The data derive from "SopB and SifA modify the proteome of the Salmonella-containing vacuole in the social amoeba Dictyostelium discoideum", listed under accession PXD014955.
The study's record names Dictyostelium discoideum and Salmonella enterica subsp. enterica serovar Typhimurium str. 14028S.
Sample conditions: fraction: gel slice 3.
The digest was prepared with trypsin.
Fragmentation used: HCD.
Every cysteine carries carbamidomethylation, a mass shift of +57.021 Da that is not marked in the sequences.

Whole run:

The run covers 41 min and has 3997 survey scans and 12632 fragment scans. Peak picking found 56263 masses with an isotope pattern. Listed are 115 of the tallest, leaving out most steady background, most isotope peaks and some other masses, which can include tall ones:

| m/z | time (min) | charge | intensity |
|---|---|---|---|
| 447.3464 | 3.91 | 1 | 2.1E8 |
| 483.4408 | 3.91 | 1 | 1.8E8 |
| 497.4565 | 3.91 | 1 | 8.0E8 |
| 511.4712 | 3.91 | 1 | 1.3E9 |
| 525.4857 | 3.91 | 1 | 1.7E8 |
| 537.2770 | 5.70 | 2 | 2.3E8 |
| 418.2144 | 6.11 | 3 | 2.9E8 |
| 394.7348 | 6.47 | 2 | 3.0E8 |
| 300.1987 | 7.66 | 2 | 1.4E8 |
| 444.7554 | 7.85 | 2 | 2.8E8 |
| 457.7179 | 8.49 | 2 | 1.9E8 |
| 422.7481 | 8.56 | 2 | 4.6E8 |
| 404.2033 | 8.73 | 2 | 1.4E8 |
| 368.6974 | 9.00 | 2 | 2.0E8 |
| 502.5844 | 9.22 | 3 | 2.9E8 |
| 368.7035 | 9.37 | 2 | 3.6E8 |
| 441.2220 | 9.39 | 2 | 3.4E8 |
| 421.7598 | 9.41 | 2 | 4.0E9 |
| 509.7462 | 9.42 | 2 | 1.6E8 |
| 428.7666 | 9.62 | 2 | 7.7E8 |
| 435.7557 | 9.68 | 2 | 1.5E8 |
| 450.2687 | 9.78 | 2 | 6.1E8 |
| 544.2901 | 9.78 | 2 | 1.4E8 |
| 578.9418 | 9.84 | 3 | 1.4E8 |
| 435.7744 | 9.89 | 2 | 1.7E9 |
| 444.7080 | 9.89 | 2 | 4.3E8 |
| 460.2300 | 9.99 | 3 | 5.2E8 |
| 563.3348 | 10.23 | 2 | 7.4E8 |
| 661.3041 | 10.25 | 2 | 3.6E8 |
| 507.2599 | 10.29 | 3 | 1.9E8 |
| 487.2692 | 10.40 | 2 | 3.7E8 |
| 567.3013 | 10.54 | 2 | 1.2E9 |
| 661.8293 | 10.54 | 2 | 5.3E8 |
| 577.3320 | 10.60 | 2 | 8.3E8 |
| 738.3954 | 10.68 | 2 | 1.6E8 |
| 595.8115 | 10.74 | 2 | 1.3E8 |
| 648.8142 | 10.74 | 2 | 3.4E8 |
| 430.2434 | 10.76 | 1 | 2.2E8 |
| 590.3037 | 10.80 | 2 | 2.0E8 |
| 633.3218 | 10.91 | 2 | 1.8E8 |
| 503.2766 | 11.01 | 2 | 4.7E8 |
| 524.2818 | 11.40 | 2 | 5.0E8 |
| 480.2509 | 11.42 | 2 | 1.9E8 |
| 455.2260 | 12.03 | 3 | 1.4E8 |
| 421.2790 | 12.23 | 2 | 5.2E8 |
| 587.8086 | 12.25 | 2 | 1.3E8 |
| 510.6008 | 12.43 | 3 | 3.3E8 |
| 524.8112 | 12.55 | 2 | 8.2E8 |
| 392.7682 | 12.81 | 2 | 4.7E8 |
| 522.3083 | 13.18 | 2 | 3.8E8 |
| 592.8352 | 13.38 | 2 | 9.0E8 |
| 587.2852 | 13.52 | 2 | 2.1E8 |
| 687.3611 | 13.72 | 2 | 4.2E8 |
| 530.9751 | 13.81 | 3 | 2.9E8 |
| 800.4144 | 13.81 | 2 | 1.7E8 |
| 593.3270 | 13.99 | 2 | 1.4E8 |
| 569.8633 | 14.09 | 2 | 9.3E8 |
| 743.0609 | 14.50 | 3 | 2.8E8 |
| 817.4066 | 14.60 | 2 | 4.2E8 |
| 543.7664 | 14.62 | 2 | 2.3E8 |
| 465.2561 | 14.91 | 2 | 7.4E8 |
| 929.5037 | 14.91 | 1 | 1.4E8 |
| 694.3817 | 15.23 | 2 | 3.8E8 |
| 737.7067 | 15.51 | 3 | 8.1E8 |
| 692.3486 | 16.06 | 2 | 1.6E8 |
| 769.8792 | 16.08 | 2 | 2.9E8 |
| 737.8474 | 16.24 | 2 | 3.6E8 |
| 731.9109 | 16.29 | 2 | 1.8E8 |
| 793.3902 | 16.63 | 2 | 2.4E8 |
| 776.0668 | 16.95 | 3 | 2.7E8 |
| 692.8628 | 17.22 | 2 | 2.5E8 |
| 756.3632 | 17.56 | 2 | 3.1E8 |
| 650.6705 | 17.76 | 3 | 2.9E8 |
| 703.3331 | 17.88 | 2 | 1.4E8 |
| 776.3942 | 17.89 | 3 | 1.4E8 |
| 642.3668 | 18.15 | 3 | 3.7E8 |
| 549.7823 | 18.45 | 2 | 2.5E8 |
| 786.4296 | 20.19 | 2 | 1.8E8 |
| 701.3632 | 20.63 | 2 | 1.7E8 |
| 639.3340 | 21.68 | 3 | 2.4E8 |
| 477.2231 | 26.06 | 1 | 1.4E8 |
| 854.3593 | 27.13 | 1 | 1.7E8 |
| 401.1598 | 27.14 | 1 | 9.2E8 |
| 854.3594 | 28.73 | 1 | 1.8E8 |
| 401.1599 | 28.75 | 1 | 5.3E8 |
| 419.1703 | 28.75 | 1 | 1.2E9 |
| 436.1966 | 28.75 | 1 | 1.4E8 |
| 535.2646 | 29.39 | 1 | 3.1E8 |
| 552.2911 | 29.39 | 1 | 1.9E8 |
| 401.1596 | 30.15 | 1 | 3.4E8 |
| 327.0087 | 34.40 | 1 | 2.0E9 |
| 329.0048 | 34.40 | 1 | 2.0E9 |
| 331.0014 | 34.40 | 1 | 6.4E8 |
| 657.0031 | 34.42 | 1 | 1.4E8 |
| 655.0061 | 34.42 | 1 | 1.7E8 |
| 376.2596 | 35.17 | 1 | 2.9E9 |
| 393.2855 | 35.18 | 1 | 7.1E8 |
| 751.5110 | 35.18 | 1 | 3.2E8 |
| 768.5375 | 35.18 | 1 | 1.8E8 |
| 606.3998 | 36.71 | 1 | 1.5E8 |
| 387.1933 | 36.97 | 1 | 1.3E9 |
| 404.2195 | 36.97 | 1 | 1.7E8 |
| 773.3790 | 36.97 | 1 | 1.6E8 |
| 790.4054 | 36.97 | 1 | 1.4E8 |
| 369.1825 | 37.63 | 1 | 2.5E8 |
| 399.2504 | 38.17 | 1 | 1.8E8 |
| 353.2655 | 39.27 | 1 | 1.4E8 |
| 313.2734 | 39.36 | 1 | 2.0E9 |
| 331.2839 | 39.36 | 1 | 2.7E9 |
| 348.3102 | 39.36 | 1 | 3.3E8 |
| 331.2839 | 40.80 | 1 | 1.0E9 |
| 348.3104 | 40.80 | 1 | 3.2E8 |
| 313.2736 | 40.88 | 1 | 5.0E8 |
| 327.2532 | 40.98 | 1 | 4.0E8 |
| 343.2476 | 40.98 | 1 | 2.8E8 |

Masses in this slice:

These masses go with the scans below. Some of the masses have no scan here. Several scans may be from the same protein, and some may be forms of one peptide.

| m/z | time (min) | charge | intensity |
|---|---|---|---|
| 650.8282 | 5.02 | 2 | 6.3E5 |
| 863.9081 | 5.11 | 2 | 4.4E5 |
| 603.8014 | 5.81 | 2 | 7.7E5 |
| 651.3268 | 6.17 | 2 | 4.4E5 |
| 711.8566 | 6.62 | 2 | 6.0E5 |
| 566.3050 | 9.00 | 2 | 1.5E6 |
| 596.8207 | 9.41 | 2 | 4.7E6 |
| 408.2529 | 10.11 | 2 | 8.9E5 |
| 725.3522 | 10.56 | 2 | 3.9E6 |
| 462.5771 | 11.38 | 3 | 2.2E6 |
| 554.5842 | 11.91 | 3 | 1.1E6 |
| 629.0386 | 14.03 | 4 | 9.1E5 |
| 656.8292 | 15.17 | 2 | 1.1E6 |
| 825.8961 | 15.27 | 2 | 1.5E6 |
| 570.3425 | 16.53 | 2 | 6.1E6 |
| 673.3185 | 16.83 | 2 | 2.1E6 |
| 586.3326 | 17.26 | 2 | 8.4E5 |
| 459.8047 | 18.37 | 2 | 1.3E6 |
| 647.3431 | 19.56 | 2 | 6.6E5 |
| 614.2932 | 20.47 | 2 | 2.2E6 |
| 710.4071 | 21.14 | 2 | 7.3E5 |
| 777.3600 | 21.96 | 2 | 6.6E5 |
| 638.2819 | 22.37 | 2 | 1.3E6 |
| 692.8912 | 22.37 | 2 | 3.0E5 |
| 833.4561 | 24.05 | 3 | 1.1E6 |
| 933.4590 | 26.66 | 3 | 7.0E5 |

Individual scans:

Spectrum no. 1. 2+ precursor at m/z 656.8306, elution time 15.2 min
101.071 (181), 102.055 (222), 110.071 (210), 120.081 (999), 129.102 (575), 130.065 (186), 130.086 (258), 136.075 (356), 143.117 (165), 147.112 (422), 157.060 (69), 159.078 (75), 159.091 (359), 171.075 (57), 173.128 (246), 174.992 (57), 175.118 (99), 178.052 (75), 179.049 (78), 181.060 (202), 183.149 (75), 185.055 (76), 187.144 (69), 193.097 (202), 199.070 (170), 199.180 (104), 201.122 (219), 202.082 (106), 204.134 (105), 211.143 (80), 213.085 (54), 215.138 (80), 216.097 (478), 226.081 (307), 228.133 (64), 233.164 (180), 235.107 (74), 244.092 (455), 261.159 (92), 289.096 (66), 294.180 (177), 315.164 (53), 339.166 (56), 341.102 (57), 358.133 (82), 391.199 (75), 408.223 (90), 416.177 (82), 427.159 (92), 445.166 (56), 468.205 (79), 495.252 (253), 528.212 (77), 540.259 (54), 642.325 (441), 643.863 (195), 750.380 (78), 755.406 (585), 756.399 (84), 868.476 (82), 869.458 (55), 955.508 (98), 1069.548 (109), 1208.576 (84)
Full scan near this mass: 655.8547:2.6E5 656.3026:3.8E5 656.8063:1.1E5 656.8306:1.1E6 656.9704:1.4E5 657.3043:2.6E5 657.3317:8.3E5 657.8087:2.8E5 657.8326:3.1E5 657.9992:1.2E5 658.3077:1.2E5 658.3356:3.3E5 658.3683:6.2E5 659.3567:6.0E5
Top candidate: NENSILFSNFK
Match probability: 99%
Competing matches: none
Source protein: Uncharacterized protein (DDB_G0273749, Q86AJ2)
Peak annotations: 102.055 Imm-E, 120.081 Imm-F, 129.102 y1-H2O, 130.086 y1-NH3, 147.112 y1, 173.128 internal-SI-CO, 201.122 internal-SI, 202.082 internal-NS, 216.097 a2, 226.081 b2-H2O, 233.164 internal-LF-CO, 235.107 internal-FS, 244.092 b2, 261.159 internal-LF, 294.180 y2, 315.164 internal-NSI, 358.133 b3, 391.199 y3-NH3, 408.223 y3, 427.159 b4-H2O, 445.166 b4, 495.252 y4, 642.325 y5, 755.406 y6, 868.476 y7, 955.508 y8, 1069.548 y9

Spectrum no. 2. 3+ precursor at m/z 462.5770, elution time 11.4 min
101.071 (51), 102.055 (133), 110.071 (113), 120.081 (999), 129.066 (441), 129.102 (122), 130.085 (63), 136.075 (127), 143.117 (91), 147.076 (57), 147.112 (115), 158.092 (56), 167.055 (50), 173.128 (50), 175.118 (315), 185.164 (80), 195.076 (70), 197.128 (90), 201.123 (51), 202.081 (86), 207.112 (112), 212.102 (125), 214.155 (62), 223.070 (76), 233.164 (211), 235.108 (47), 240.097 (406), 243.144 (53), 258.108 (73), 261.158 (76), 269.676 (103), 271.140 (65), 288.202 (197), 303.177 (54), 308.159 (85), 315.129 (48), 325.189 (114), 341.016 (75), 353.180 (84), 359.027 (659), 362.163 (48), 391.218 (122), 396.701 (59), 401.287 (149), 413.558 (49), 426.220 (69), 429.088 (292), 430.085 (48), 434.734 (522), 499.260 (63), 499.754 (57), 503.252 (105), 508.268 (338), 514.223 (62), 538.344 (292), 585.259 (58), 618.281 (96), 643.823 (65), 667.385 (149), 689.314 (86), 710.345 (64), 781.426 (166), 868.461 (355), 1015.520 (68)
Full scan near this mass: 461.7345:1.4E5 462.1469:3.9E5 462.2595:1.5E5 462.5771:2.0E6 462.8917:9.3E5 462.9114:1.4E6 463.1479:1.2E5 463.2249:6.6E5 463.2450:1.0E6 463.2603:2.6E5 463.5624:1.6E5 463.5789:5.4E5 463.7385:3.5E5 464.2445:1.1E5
Top candidate: EQLFSNEHILR
Match probability: 99%
Competing matches: none
Source protein: Uncharacterized protein (DDB_G0280801, Q54UV0)
Peak annotations: 101.071 Imm-Q, 102.055 a1, 110.071 Imm-H, 120.081 Imm-F, 158.092 y1-NH3, 175.118 y1, 202.081 internal-SN, 207.112 internal-FS-CO, 233.164 internal-LF-CO, 235.108 internal-FS, 240.097 b2-H2O, 258.108 b2, 261.158 internal-LF, 269.676 y4++, 288.202 y2, 325.189 y5-H2O++, 353.180 b3-H2O, 391.218 y6++, 401.287 y3, 426.220 y7-NH3++, 434.734 y7++, 499.260 y8-H2O++, 499.754 y8-NH3++, 508.268 y8++, 538.344 y4, 667.385 y5, 781.426 y6, 868.461 y7, 1015.520 y8

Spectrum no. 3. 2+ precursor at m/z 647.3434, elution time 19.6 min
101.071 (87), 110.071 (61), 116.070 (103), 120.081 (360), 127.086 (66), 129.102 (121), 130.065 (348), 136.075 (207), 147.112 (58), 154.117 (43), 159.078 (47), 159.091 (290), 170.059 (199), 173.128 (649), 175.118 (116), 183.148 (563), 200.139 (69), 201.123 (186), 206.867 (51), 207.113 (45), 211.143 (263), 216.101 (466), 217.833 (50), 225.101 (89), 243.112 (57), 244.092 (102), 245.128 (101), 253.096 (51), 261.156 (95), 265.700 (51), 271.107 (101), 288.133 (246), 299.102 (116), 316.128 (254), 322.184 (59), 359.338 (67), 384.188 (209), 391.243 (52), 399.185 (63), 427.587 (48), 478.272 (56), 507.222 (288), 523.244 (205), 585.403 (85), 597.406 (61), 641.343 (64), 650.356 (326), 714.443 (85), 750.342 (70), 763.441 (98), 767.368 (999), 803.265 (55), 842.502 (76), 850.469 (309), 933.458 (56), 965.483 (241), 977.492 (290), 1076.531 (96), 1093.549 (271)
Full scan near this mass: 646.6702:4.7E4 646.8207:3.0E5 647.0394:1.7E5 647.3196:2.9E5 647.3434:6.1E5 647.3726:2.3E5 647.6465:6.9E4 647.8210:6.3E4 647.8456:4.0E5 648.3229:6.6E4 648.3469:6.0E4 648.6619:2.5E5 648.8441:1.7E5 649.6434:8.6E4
Top candidate: SIQDSISQLFR
Match probability: 95%
Competing matches: none
Source protein: Exocyst complex component 5 (exoc5, B0G163)
Peak annotations: 101.071 Imm-Q, 120.081 Imm-F, 173.128 a2, 175.118 y1, 201.123 b2, 322.184 y2, 650.356 y5, 763.441 y6, 850.469 y7, 965.483 y8, 1076.531 y9-NH3, 1093.549 y9

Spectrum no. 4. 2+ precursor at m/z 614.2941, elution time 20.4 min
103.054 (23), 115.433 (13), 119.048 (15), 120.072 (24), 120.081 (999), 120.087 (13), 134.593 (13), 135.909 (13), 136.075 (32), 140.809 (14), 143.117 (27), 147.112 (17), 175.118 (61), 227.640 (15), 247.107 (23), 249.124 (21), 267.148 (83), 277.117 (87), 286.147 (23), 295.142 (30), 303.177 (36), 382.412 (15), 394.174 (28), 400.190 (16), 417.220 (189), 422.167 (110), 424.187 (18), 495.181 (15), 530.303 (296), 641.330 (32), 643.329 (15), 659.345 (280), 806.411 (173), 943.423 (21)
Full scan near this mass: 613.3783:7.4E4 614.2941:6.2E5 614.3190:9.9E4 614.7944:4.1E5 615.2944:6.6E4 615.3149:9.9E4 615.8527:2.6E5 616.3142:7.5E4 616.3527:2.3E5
Top candidate: (pyro)-QYFFELNQR
Match probability: 99%
Competing matches: none
Source protein: Uncharacterized protein (DDB_G0280801, Q54UV0)
Peak annotations: 120.081 Imm-F, 136.075 Imm-Y, 175.118 y1, 247.107 a2, 249.124 internal-FE-CO, 267.148 internal-FF-CO, 277.117 internal-FE, 286.147 y2-NH3, 295.142 internal-FF, 303.177 y2, 394.174 a3, 400.190 y3-NH3, 417.220 y3, 422.167 b3, 424.187 internal-FFE, 530.303 y4, 641.330 y5-H2O, 659.345 y5, 806.411 y6

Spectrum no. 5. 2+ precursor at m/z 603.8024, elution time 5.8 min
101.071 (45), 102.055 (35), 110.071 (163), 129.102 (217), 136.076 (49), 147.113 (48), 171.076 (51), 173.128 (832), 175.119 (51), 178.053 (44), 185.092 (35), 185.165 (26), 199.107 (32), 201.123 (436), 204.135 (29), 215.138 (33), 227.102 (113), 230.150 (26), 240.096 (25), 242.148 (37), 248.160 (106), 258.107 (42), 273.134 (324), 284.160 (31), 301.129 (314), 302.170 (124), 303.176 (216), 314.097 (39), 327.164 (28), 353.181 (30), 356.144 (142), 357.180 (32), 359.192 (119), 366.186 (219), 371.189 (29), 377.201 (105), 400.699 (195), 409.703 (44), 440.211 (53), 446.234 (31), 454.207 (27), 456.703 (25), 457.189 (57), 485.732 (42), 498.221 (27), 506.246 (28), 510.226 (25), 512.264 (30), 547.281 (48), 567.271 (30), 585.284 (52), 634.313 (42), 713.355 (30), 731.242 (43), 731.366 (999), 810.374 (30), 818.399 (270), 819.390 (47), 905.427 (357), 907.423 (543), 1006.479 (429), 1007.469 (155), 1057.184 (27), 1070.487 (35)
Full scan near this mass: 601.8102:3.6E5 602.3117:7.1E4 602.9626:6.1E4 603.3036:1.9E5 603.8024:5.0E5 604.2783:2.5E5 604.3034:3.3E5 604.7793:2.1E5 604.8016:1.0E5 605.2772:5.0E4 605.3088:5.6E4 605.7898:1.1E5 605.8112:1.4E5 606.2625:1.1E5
Top candidate: SLTSSPSTSSPR
Match probability: 99%
Competing matches: none
Source protein: Ras guanine nucleotide exchange factor glfB-like C-terminal domain-containing protein (DDB_G0282471, Q54SH1)
Peak annotations: 173.128 a2, 175.119 y1, 185.092 internal-SP, 201.123 b2, 215.138 internal-LT, 284.160 b3-H2O, 302.170 b3, 357.180 y7-H2O++, 366.186 y7++, 371.189 b4-H2O, 400.699 y8-H2O++, 409.703 y8++, 446.234 y4, 547.281 y5, 634.313 y6, 713.355 y7-H2O, 731.366 y7, 818.399 y8, 905.427 y9, 1006.479 y10

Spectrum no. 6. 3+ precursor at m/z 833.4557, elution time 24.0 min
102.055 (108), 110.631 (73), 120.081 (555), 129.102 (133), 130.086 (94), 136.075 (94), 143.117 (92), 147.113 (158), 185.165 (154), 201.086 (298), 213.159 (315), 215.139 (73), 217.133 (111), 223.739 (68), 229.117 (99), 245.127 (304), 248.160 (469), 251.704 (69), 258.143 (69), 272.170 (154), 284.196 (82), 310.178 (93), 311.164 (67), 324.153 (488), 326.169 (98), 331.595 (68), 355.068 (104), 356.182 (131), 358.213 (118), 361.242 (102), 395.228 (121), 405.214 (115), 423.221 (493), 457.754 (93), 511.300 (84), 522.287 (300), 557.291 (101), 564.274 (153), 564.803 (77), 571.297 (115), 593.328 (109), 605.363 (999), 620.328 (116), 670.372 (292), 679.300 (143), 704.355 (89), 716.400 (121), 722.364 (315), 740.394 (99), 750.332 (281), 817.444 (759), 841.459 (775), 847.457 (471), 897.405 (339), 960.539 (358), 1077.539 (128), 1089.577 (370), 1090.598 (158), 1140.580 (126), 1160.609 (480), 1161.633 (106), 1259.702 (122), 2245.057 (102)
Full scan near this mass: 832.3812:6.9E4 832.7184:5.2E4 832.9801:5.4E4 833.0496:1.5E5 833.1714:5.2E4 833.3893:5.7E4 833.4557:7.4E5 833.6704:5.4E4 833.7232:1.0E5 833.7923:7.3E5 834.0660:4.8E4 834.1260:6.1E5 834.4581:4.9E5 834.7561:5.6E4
Top candidate: VLAESGLFPPEVVAEINQPFLTK
Match probability: 99%
Competing matches: none
Source protein: Uncharacterized protein (DDB_G0280801, Q54UV0)
Peak annotations: 102.055 Imm-E, 120.081 Imm-F, 129.102 y1-H2O, 130.086 y1-NH3, 147.113 y1, 185.165 a2, 201.086 internal-AE, 213.159 b2, 215.139 internal-LT, 217.133 internal-FP-CO, 229.117 internal-EV, 245.127 internal-FP, 248.160 y2, 258.143 internal-SGL, 284.196 b3, 324.153 internal-PPE, 326.169 internal-PEV, 358.213 y6-H2O++, 361.242 y3, 395.228 b4-H2O, 405.214 internal-SGLF, 423.221 internal-PPEV, 522.287 internal-PPEVV, 557.291 b6, 593.328 internal-PPEVVA, 605.363 y5, 670.372 b7, 716.400 y6-NH3, 817.444 b8, 841.459 y15++, 847.457 y7, 960.539 y8, 1089.577 y9, 1140.580 b11, 1160.609 y10, 1259.702 y11

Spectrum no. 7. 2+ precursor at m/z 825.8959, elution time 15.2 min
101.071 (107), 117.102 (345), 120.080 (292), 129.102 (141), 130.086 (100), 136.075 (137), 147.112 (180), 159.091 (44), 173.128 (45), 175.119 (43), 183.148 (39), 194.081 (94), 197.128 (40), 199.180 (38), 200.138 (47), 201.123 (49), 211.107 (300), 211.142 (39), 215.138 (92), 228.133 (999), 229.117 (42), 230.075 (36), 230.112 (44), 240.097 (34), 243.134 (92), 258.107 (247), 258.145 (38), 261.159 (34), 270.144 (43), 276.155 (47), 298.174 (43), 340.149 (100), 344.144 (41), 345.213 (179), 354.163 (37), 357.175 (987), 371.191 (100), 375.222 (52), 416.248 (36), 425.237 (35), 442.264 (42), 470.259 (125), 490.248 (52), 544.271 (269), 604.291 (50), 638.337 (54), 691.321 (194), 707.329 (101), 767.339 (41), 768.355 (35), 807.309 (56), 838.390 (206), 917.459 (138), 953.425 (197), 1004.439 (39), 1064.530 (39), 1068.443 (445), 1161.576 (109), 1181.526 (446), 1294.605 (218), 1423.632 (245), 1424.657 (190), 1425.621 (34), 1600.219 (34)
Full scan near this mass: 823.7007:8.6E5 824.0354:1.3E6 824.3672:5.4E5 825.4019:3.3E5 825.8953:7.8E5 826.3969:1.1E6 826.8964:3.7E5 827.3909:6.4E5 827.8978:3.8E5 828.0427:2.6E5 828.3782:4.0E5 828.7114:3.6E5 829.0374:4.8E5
Top candidate: VQEIIDDFSNDVEK
Match probability: 99%
Competing matches: none
Source protein: Uncharacterized protein (DDB_G0280801, Q54UV0)
Peak annotations: 101.071 Imm-Q, 120.080 Imm-F, 129.102 y1-H2O, 130.086 y1-NH3, 147.112 y1, 200.138 a2, 201.123 internal-ID-CO, 211.107 b2-NH3, 215.138 internal-EI-CO, 228.133 b2, 229.117 internal-ID, 230.075 internal-ND, 230.112 internal-QE-CO, 240.097 internal-QE-H2O, 243.134 internal-EI, 258.107 internal-QE, 258.145 y2-H2O, 276.155 y2, 340.149 b3-NH3, 344.144 internal-IDD, 357.175 b3, 371.191 internal-QEI, 375.222 y3, 442.264 a4, 470.259 b4, 490.248 y4, 604.291 y5, 691.321 y6, 838.390 y7, 953.425 y8, 1068.443 y9, 1181.526 y10, 1294.605 y11

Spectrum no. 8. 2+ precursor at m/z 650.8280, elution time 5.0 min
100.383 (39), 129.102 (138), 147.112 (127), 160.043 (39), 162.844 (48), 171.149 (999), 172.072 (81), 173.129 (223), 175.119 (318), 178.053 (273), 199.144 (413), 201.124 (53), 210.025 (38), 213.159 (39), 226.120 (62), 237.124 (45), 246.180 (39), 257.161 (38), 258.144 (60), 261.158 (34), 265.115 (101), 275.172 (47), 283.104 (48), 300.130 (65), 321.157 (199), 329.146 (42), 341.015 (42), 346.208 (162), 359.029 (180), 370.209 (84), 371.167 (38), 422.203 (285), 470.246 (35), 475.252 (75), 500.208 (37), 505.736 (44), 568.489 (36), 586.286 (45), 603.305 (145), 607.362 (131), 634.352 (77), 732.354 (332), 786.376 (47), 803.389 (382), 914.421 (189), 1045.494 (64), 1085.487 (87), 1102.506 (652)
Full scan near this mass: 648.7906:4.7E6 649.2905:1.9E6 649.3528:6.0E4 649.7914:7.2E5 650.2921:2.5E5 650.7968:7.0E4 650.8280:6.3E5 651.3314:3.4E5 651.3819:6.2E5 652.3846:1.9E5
Top candidate: VVGNQAEQEAQK
Match probability: 99%
Competing matches: none
Source protein: Uncharacterized protein (DDB_G0280801, Q54UV0)
Peak annotations: 129.102 y1-H2O, 147.112 y1, 171.149 a2, 172.072 internal-GN, 199.144 b2, 257.161 y2-H2O, 258.144 y2-NH3, 275.172 y2, 300.130 internal-GNQ, 329.146 internal-QAE, 346.208 y3, 370.209 b4, 371.167 internal-GNQA, 475.252 y4, 586.286 y5-NH3, 603.305 y5, 732.354 y6, 803.389 y7, 914.421 y8-NH3, 1045.494 y9, 1085.487 y10-NH3, 1102.506 y10

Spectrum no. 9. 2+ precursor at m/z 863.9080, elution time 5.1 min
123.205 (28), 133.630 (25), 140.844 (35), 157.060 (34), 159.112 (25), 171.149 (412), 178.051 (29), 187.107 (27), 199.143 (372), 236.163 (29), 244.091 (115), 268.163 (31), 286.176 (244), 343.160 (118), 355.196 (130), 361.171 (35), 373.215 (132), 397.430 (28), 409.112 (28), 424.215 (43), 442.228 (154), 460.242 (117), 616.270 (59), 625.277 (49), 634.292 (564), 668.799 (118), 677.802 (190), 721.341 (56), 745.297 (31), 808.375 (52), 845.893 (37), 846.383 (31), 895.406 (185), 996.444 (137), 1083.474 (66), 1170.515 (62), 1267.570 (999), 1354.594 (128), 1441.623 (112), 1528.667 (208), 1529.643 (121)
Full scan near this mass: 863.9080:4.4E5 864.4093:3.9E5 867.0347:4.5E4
Top candidate: VVSSSPSSTSSSSSSPTR
Match probability: 99%
Competing matches: none
Source protein: Ras guanine nucleotide exchange factor glfB-like C-terminal domain-containing protein (DDB_G0282471, Q54SH1)
Peak annotations: 159.112 internal-VS-CO, 171.149 a2, 187.107 internal-VS, 199.143 b2, 268.163 b3-H2O, 286.176 b3, 355.196 b4-H2O, 361.171 internal-VSSS, 373.215 b4, 442.228 b5-H2O, 460.242 b5, 625.277 y13-H2O++, 634.292 y13++, 668.799 y14-H2O++, 677.802 y14++, 721.341 y7, 808.375 y8, 895.406 y9, 996.444 y10, 1083.474 y11, 1170.515 y12, 1267.570 b14, 1354.594 b15, 1441.623 y15, 1528.667 y16

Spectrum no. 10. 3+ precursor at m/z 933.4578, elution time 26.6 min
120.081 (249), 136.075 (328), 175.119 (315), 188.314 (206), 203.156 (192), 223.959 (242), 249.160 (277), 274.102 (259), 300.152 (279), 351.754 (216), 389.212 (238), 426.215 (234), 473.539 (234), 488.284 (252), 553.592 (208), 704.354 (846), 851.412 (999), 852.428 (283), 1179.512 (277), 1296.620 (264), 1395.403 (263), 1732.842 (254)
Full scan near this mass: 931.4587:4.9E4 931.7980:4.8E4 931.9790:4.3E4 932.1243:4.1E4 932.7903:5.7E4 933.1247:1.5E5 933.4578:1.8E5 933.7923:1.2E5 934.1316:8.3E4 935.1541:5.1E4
Top candidate: YLDASPANISDAVLADSELFSEVVDR picked at isotope +2
Match probability: 60%
Competing matches: none
Source protein: Uncharacterized protein (DDB_G0280801, Q54UV0), if the peptide is right
Peak annotations: 120.081 Imm-F, 136.075 Imm-Y, 175.119 y1, 249.160 a2, 274.102 internal-DAS, 300.152 internal-LDA, 389.212 y3, 426.215 y7++, 488.284 y4, 704.354 y6, 851.412 y7

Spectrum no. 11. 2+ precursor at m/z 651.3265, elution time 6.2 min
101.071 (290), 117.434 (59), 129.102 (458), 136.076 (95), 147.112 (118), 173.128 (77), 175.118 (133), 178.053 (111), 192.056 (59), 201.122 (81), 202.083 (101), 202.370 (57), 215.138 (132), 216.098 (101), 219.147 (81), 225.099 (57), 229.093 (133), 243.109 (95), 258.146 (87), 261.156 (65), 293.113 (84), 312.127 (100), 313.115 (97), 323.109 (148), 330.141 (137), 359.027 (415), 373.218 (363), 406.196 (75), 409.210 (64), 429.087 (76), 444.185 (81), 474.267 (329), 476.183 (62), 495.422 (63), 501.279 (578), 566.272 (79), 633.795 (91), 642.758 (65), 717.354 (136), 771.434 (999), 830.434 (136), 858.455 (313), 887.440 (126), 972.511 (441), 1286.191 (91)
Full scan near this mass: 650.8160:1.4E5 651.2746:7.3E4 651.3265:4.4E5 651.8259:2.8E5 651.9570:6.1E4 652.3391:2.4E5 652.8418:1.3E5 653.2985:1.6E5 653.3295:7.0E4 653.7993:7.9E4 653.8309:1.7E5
Top candidate: NSQNSPSITPTR
Match probability: 99%
Competing matches: none
Source protein: SAC3/GANP family protein (DDB_G0277813, Q54Z61)
Peak annotations: 101.071 Imm-Q, 173.128 internal-SI-CO, 175.118 y1, 201.122 internal-SI, 202.083 b2, 215.138 internal-IT, 216.098 internal-SQ, 243.109 internal-QN, 312.127 b3-H2O, 313.115 b3-NH3, 330.141 b3, 373.218 y3, 444.185 b4, 474.267 y4, 771.434 y7, 972.511 y9

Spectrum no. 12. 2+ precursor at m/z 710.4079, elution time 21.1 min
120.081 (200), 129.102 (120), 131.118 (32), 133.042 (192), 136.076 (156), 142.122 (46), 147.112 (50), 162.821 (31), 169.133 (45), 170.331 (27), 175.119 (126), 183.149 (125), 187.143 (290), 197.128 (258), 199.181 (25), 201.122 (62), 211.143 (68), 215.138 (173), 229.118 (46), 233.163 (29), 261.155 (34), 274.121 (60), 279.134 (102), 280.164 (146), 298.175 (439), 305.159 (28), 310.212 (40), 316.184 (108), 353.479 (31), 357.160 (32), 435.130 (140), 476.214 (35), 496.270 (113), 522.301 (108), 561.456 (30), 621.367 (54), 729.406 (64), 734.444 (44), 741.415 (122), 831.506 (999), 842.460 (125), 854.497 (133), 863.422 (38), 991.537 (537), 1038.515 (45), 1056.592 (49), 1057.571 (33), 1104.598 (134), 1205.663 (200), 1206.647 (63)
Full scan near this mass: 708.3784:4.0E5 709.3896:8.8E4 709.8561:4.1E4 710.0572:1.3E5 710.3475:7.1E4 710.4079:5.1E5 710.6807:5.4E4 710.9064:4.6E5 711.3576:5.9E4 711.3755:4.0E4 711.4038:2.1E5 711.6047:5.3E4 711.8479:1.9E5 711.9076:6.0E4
Top candidate: ITTLCPLVSLFR
Match probability: 98%
Competing matches: none
Source protein: Uncharacterized protein (DDB_G0273749, Q86AJ2)
Peak annotations: 120.081 Imm-F, 133.042 Imm-C(cam), 175.119 y1, 183.149 internal-PL-CO, 187.143 a2, 197.128 b2-H2O, 201.122 internal-SL, 211.143 internal-PL, 215.138 b2, 274.121 internal-LC, 298.175 b3-H2O, 305.159 y2-NH3, 310.212 internal-PLV, 316.184 b3, 476.214 internal-TTLC, 496.270 y8++, 522.301 y4, 621.367 y5, 734.444 y6, 831.506 y7, 991.537 y8, 1205.663 y10

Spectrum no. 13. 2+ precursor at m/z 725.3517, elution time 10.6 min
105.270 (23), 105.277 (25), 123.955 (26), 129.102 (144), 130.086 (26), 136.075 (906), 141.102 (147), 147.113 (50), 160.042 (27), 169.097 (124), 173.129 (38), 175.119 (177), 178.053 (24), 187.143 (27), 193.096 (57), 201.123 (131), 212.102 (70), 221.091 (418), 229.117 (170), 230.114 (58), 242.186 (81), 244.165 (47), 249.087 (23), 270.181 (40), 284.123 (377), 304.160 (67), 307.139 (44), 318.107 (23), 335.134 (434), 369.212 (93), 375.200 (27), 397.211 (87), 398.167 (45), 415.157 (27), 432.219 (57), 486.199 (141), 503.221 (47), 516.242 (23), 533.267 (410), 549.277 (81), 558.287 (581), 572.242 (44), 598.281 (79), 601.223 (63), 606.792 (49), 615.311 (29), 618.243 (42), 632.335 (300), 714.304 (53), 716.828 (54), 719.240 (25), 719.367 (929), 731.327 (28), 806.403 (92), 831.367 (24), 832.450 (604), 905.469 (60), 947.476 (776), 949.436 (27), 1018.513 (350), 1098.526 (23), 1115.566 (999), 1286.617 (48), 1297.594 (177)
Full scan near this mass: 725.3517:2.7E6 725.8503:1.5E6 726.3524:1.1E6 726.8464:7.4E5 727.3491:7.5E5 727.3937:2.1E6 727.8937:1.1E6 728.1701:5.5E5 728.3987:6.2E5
Top candidate: YGNPADLSVTQER
Match probability: 99%
Competing matches: none
Source protein: Uncharacterized protein (DDB_G0280801, Q54UV0)
Peak annotations: 136.075 Imm-Y, 141.102 internal-PA-CO, 169.097 internal-PA, 173.129 internal-LS-CO, 175.119 y1, 193.096 a2, 201.123 internal-LS, 212.102 internal-NP, 221.091 b2, 229.117 internal-DL, 230.114 internal-TQ, 284.123 internal-PAD, 304.160 y2, 307.139 a3, 318.107 b3-NH3, 335.134 b3, 398.167 internal-NPAD, 415.157 b4-NH3, 432.219 y3, 486.199 b5-NH3, 503.221 b5, 516.242 y4-NH3, 533.267 y4, 549.277 y10-H2O++, 558.287 y10++, 601.223 b6-NH3, 606.792 y11-NH3++, 615.311 y11++, 632.335 y5, 714.304 b7-NH3, 719.367 y6, 731.327 b7, 832.450 y7, 947.476 y8, 1018.513 y9, 1115.566 y10

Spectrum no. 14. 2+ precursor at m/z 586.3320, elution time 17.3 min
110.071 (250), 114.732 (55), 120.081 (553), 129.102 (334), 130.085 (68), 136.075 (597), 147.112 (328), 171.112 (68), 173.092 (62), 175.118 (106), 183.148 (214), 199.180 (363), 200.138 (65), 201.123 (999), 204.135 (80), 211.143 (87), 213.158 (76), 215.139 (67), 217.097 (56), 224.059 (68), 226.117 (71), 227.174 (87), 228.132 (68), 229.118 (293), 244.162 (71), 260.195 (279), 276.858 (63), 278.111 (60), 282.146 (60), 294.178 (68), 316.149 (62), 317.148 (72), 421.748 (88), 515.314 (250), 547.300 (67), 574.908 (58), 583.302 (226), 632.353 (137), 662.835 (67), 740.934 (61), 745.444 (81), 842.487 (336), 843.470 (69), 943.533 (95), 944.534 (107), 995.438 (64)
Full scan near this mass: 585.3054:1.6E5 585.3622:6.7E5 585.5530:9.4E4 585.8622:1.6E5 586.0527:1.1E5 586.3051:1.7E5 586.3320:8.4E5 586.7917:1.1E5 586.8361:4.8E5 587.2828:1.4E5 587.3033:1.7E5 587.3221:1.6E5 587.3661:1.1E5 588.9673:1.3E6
Top candidate: DITPLSGLDIK
Match probability: 95%
Competing matches: none
Source protein: Uncharacterized protein (DDB_G0277053, Q550P1)
Peak annotations: 129.102 y1-H2O, 130.085 y1-NH3, 147.112 y1, 201.123 a2, 229.118 b2, 260.195 y2, 421.748 y8++, 583.302 internal-PLSGLD, 632.353 y6, 745.444 y7, 842.487 y8, 943.533 y9, 944.534 y9 iso1

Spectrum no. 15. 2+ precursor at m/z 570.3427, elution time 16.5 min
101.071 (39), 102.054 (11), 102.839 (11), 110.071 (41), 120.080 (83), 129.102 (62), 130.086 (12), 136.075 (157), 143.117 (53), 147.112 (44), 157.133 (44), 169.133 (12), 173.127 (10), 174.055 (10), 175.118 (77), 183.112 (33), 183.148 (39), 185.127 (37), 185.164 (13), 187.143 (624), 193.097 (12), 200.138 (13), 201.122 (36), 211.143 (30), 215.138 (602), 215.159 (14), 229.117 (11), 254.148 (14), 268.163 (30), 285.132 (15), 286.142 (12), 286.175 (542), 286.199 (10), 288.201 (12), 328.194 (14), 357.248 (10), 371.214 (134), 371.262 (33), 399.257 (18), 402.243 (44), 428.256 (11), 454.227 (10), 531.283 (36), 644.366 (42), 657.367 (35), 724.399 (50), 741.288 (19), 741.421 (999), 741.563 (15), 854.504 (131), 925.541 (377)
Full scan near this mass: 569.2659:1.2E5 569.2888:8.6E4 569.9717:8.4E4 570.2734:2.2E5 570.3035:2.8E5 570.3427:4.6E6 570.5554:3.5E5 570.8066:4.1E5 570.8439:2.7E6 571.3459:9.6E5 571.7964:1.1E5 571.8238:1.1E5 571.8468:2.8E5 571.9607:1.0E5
Top candidate: TLALPLENLR
Match probability: 99%
Competing matches: none
Source protein: Uncharacterized protein (DDB_G0280801, Q54UV0)
Peak annotations: 102.054 Imm-E, 157.133 internal-LA-CO, 175.118 y1, 183.148 internal-LP-CO, 185.127 internal-LA, 187.143 a2, 211.143 internal-LP, 215.138 b2, 268.163 b3-H2O, 286.175 b3, 288.201 y2, 371.214 y6++, 371.262 a4, 399.257 b4, 402.243 y3, 454.227 internal-PLEN, 531.283 y4, 644.366 y5, 724.399 y6-NH3, 741.421 y6, 854.504 y7, 925.541 y8

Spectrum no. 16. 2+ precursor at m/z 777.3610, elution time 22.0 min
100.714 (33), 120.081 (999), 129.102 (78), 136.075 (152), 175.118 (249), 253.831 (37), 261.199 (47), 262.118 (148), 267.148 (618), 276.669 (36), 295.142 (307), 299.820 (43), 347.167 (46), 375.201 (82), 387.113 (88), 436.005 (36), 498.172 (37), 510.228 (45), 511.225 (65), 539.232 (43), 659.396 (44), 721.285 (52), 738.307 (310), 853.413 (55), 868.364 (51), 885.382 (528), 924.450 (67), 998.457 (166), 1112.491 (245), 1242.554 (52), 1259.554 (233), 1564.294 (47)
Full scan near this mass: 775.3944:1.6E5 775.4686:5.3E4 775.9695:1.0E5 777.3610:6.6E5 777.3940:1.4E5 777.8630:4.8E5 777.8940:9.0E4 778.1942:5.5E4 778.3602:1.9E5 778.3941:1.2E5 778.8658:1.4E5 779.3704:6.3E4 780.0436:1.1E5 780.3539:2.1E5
Top candidate: FFFNLFNNYGDR
Match probability: 99%
Competing matches: none
Source protein: Uncharacterized protein (DDB_G0273749, Q86AJ2)
Peak annotations: 120.081 Imm-F, 136.075 Imm-Y, 175.118 y1, 262.118 internal-FN, 267.148 a2, 295.142 b2, 347.167 y3, 375.201 internal-FNL, 510.228 y4, 539.232 b4-NH3, 721.285 y6-NH3, 738.307 y6, 868.364 y7-NH3, 885.382 y7, 998.457 y8, 1112.491 y9, 1242.554 y10-NH3, 1259.554 y10

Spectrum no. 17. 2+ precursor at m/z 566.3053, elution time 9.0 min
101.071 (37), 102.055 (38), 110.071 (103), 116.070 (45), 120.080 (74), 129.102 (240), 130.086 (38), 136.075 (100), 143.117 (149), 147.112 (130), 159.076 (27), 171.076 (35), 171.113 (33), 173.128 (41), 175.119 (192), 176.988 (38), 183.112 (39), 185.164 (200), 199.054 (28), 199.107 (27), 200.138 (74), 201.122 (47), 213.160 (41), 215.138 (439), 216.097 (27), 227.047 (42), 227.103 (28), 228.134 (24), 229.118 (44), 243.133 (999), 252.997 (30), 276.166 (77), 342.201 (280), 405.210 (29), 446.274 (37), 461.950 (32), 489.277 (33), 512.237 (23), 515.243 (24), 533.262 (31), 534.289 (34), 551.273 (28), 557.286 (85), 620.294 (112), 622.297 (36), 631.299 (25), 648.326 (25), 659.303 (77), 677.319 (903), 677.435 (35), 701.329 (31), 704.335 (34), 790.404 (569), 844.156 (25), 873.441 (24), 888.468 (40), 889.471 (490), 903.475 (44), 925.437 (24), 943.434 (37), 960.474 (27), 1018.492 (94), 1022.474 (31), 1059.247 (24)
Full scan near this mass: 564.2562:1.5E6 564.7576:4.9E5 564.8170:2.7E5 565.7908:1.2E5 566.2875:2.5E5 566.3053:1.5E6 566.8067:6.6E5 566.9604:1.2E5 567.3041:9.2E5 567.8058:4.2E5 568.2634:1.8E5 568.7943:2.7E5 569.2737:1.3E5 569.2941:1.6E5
Top candidate: LEVIGSQETR
Match probability: 99%
Competing matches: none
Source protein: AP-2 complex subunit mu (apm2, P54672)
Peak annotations: 101.071 Imm-Q, 102.055 Imm-E, 143.117 internal-IG-CO, 171.113 internal-IG, 175.119 y1, 185.164 internal-VI-CO, 201.122 internal-EV-CO, 213.160 internal-VI, 215.138 a2, 216.097 internal-SQ, 229.118 internal-EV, 243.133 b2, 276.166 y2, 342.201 b3, 405.210 y3, 533.262 y4, 620.294 y5, 659.303 y6-H2O, 677.319 y6, 790.404 y7, 889.471 y8

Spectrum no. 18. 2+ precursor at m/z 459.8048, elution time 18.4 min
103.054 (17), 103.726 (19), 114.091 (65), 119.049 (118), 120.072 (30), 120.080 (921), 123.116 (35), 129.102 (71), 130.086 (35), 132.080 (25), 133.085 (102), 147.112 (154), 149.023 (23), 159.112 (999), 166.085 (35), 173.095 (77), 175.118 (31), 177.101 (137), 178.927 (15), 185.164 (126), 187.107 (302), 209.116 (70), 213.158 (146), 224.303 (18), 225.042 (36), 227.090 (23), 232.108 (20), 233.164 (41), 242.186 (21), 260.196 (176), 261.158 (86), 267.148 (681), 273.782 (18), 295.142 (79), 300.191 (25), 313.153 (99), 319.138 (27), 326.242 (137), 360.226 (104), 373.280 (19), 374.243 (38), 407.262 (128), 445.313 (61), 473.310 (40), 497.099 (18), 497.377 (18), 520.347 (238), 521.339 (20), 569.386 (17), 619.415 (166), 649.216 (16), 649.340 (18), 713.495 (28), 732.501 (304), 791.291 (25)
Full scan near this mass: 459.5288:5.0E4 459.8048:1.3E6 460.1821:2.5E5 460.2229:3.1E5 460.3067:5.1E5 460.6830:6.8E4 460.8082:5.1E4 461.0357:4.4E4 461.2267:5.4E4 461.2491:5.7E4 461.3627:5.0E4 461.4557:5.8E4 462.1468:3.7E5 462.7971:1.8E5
Top candidate: SVLVLFLK
Match probability: 99%
Competing matches: none
Source protein: Uncharacterized protein (DDB_G0291746, Q54E88)
Peak annotations: 120.080 Imm-F, 129.102 y1-H2O, 130.086 y1-NH3, 147.112 y1, 159.112 a2, 185.164 internal-VL-CO, 187.107 b2, 213.158 internal-VL, 233.164 internal-LF-CO, 242.186 y2-H2O, 260.196 y2, 261.158 internal-LF, 300.191 b3, 326.242 internal-LVL, 360.226 internal-VLF, 374.243 internal-LFL, 407.262 y3, 473.310 internal-LVLF, 520.347 y4, 619.415 y5, 732.501 y6

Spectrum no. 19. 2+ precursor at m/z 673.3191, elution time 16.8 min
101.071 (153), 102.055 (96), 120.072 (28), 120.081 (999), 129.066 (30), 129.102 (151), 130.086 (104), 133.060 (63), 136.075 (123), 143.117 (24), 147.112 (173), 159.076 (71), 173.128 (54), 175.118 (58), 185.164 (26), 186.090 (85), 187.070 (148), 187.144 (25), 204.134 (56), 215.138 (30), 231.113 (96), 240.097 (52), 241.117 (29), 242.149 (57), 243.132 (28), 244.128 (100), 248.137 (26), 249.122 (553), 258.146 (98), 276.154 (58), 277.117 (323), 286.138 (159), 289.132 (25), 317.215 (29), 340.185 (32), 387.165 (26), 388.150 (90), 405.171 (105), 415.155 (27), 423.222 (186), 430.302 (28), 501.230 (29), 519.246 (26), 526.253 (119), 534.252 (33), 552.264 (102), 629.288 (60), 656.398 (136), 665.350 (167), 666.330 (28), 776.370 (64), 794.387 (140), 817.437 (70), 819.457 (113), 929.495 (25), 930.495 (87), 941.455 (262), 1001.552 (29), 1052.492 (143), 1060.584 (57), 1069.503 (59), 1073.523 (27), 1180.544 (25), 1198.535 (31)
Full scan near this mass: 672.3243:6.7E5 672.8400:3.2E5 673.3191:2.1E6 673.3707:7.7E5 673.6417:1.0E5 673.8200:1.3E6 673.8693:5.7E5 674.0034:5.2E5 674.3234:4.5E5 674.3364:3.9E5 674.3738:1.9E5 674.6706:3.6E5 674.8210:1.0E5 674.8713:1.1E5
Top candidate: FEQFELEFEK
Match probability: 99%
Competing matches: none
Source protein: Uncharacterized protein (DDB_G0280801, Q54UV0)
Peak annotations: 101.071 Imm-Q, 102.055 Imm-E, 120.081 Imm-F, 129.102 y1-H2O, 130.086 y1-NH3, 147.112 y1, 215.138 internal-EL-CO, 243.132 internal-EL, 249.122 a2, 258.146 y2-H2O, 276.154 y2, 277.117 b2, 387.165 b3-H2O, 388.150 b3-NH3, 405.171 b3, 423.222 y3, 519.246 internal-FELE, 526.253 y8-H2O++, 534.252 y4-H2O, 552.264 y4, 665.350 y5, 794.387 y6, 941.455 y7, 1052.492 y8-NH3, 1180.544 y9-H2O

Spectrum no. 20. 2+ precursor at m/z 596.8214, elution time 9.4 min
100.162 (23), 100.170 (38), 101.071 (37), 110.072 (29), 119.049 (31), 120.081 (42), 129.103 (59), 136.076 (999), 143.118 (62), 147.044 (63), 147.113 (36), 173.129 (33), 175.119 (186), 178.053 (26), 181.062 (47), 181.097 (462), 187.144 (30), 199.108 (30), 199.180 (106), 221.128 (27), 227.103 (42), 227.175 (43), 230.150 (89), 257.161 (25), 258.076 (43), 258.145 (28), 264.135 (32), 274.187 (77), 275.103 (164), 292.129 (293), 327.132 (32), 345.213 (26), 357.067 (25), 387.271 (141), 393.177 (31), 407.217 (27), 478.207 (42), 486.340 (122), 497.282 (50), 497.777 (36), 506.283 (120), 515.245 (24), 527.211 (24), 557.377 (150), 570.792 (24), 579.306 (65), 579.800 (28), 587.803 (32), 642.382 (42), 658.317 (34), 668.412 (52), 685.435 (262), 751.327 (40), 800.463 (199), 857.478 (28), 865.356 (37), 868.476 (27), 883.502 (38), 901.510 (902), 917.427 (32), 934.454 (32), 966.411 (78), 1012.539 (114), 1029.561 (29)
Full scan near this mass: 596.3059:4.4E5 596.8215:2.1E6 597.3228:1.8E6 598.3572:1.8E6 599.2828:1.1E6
Top candidate: YQTDQAVIVR
Match probability: 99%
Competing matches: none
Source protein: Uncharacterized protein (DDB_G0280801, Q54UV0)
Peak annotations: 101.071 Imm-Q, 136.076 Imm-Y, 175.119 y1, 257.161 y2-NH3, 264.135 a2, 274.187 y2, 275.103 b2-NH3, 292.129 b2, 387.271 y3, 393.177 b3, 486.340 y4, 506.283 y9-H2O++, 557.377 y5, 668.412 y6-NH3, 685.435 y6, 800.463 y7, 883.502 y8-H2O, 901.510 y8, 1012.539 y9-NH3, 1029.561 y9

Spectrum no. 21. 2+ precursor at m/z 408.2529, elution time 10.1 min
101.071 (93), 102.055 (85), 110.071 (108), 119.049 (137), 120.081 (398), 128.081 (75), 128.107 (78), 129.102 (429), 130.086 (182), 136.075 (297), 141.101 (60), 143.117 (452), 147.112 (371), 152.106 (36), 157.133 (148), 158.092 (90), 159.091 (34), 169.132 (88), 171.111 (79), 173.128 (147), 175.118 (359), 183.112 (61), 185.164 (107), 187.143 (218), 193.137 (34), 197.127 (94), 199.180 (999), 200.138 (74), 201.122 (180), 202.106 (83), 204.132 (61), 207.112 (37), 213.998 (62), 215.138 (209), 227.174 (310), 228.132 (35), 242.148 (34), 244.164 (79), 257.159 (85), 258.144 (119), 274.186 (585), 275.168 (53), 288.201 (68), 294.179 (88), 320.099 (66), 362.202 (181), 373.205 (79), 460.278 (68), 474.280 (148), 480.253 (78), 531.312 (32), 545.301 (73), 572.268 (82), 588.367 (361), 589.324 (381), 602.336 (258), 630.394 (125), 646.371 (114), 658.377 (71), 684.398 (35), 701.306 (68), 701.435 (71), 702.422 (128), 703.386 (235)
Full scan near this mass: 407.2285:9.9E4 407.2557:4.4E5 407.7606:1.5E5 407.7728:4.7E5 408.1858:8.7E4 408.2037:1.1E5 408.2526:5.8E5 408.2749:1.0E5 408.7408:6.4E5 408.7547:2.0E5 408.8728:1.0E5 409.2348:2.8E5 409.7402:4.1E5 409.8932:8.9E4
Top candidate: ILTVDVR
Match probability: 75%
Competing matches: LIETAIR [10%]
Source protein: Cyclic GMP-binding protein C (gbpC, Q8MVR1), if the peptide is right
Peak annotations, assuming the first: 158.092 y1-NH3, 175.118 y1, 199.180 a2, 227.174 b2, 257.159 y2-NH3, 274.186 y2, 589.324 y5, 684.398 y6-H2O

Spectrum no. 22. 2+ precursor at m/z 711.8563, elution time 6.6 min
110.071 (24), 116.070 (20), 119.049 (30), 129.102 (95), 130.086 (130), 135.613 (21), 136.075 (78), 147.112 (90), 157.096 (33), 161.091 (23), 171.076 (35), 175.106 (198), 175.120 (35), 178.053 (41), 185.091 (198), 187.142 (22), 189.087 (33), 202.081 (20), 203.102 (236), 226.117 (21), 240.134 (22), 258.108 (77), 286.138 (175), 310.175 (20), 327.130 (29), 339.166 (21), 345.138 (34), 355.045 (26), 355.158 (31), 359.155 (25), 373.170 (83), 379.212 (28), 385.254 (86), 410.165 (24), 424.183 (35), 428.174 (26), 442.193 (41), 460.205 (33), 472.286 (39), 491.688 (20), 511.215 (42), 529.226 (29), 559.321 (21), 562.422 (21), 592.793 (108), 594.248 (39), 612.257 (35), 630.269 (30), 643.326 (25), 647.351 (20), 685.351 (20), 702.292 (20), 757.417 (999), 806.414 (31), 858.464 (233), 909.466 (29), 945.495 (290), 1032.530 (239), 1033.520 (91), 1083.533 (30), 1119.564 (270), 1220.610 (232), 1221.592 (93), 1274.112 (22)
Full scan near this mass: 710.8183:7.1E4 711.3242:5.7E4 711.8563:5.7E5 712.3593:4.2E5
Top candidate: TTTSSSTPTSSPLR
Match probability: 99%
Competing matches: none
Source protein: Ras guanine nucleotide exchange factor glfB-like C-terminal domain-containing protein (DDB_G0282471, Q54SH1)
Peak annotations: 161.091 internal-TS-CO, 171.076 internal-TS-H2O, 175.106 a2, 175.120 y1, 185.091 b2-H2O, 189.087 internal-TS, 203.102 b2, 286.138 b3-H2O, 373.170 b4-H2O, 379.212 y7++, 385.254 y3, 460.205 b5-H2O, 472.286 y4, 559.321 y5, 757.417 y7, 858.464 y8, 945.495 y9, 1032.530 y10, 1119.564 y11, 1220.610 y12

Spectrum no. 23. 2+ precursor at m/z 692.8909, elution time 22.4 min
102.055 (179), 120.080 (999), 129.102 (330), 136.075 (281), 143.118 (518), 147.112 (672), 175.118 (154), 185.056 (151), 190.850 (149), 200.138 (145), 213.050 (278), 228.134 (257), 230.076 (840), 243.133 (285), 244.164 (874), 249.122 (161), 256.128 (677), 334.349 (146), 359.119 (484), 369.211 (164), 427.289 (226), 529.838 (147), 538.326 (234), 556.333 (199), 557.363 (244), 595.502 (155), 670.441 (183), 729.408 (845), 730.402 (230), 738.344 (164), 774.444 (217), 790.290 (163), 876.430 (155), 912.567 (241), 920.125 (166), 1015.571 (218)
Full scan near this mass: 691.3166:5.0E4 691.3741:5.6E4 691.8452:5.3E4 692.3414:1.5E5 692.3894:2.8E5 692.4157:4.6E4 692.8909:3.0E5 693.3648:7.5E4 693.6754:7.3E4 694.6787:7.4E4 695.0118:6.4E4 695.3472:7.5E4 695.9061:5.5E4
Top candidate: DNELELISLLPK picked at isotope +1
Match probability: 99%
Competing matches: none
Source protein: SAC3/GANP family protein (DDB_G0277813, Q54Z61)
Peak annotations: 102.055 Imm-E, 129.102 y1-H2O, 147.112 y1, 213.050 b2-NH3, 230.076 b2, 244.164 y2, 359.119 b3, 427.289 internal-LISL, 557.363 y5, 670.441 y6, 912.567 y8

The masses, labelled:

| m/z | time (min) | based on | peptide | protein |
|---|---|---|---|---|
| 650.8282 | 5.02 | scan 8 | VVGNQAEQEAQK | Uncharacterized protein (Q54UV0) |
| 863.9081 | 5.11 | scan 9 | VVSSSPSSTSSSSSSPTR | Ras guanine nucleotide exchange factor glfB-like C-terminal domain-containing protein (Q54SH1) |
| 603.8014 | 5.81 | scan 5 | SLTSSPSTSSPR | Ras guanine nucleotide exchange factor glfB-like C-terminal domain-containing protein (Q54SH1) |
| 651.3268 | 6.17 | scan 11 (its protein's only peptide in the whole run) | NSQNSPSITPTR | SAC3/GANP family protein (Q54Z61) (rests on one peptide) |
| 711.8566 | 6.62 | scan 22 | TTTSSSTPTSSPLR | Ras guanine nucleotide exchange factor glfB-like C-terminal domain-containing protein (Q54SH1) |
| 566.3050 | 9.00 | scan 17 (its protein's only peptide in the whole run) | LEVIGSQETR | apm2 (rests on one peptide) |
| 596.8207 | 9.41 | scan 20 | YQTDQAVIVR | Uncharacterized protein (Q54UV0) |
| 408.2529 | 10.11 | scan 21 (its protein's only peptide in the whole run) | ILTVDVR (uncertain) | gbpC, if the peptide is right (rests on one peptide) |
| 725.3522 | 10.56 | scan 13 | YGNPADLSVTQER | Uncharacterized protein (Q54UV0) |
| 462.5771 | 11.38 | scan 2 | EQLFSNEHILR | Uncharacterized protein (Q54UV0) |
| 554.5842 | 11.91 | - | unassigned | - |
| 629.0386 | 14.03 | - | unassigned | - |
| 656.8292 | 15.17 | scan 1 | NENSILFSNFK | Uncharacterized protein (Q86AJ2) |
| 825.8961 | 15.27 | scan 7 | VQEIIDDFSNDVEK | Uncharacterized protein (Q54UV0) |
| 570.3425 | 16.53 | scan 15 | TLALPLENLR | Uncharacterized protein (Q54UV0) |
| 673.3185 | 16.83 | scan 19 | FEQFELEFEK | Uncharacterized protein (Q54UV0) |
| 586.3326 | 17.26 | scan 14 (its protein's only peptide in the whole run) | DITPLSGLDIK | Uncharacterized protein (Q550P1) (rests on one peptide) |
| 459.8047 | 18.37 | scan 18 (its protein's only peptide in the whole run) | SVLVLFLK | Uncharacterized protein (Q54E88) (rests on one peptide) |
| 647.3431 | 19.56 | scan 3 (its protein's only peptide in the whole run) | SIQDSISQLFR | exoc5 (rests on one peptide) |
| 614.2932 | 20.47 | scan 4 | (pyro)-QYFFELNQR | Uncharacterized protein (Q54UV0) |
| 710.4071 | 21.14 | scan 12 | ITTLCPLVSLFR | Uncharacterized protein (Q86AJ2) |
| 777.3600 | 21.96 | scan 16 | FFFNLFNNYGDR | Uncharacterized protein (Q86AJ2) |
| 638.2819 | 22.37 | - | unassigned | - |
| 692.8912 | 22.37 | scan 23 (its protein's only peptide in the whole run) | DNELELISLLPK picked at isotope +1 | SAC3/GANP family protein (Q54Z61) (rests on one peptide) |
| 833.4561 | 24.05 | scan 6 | VLAESGLFPPEVVAEINQPFLTK | Uncharacterized protein (Q54UV0) |
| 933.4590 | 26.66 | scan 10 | YLDASPANISDAVLADSELFSEVVDR picked at isotope +2 (uncertain) | Uncharacterized protein (Q54UV0), if the peptide is right |

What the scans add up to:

- Scans 1, 12 and 16: 3 peptides of Uncharacterized protein (DDB_G0273749, Q86AJ2). These scans cover residues 273-284, 459-470 and 627-637 of its 1216 residues.
- Scans 2, 4, 6, 7, 8, 13, 15, 19 and 20: 9 peptides of Uncharacterized protein (DDB_G0280801, Q54UV0). These scans cover residues 228-238, 241-250, 291-303, 309-331, 433-441, 495-518, 565-574 and 833-844 of its 1254 residues. Scan 10 may belong here too.
- Scans 5, 9 and 22: 3 peptides of Ras guanine nucleotide exchange factor glfB-like C-terminal domain-containing protein (DDB_G0282471, Q54SH1). These scans cover residues 335-348, 371-388 and 483-494 of its 1346 residues.
- Scans 11 and 23: 2 peptides of SAC3/GANP family protein (DDB_G0277813, Q54Z61). These scans cover residues 432-443 and 639-650 of its 774 residues.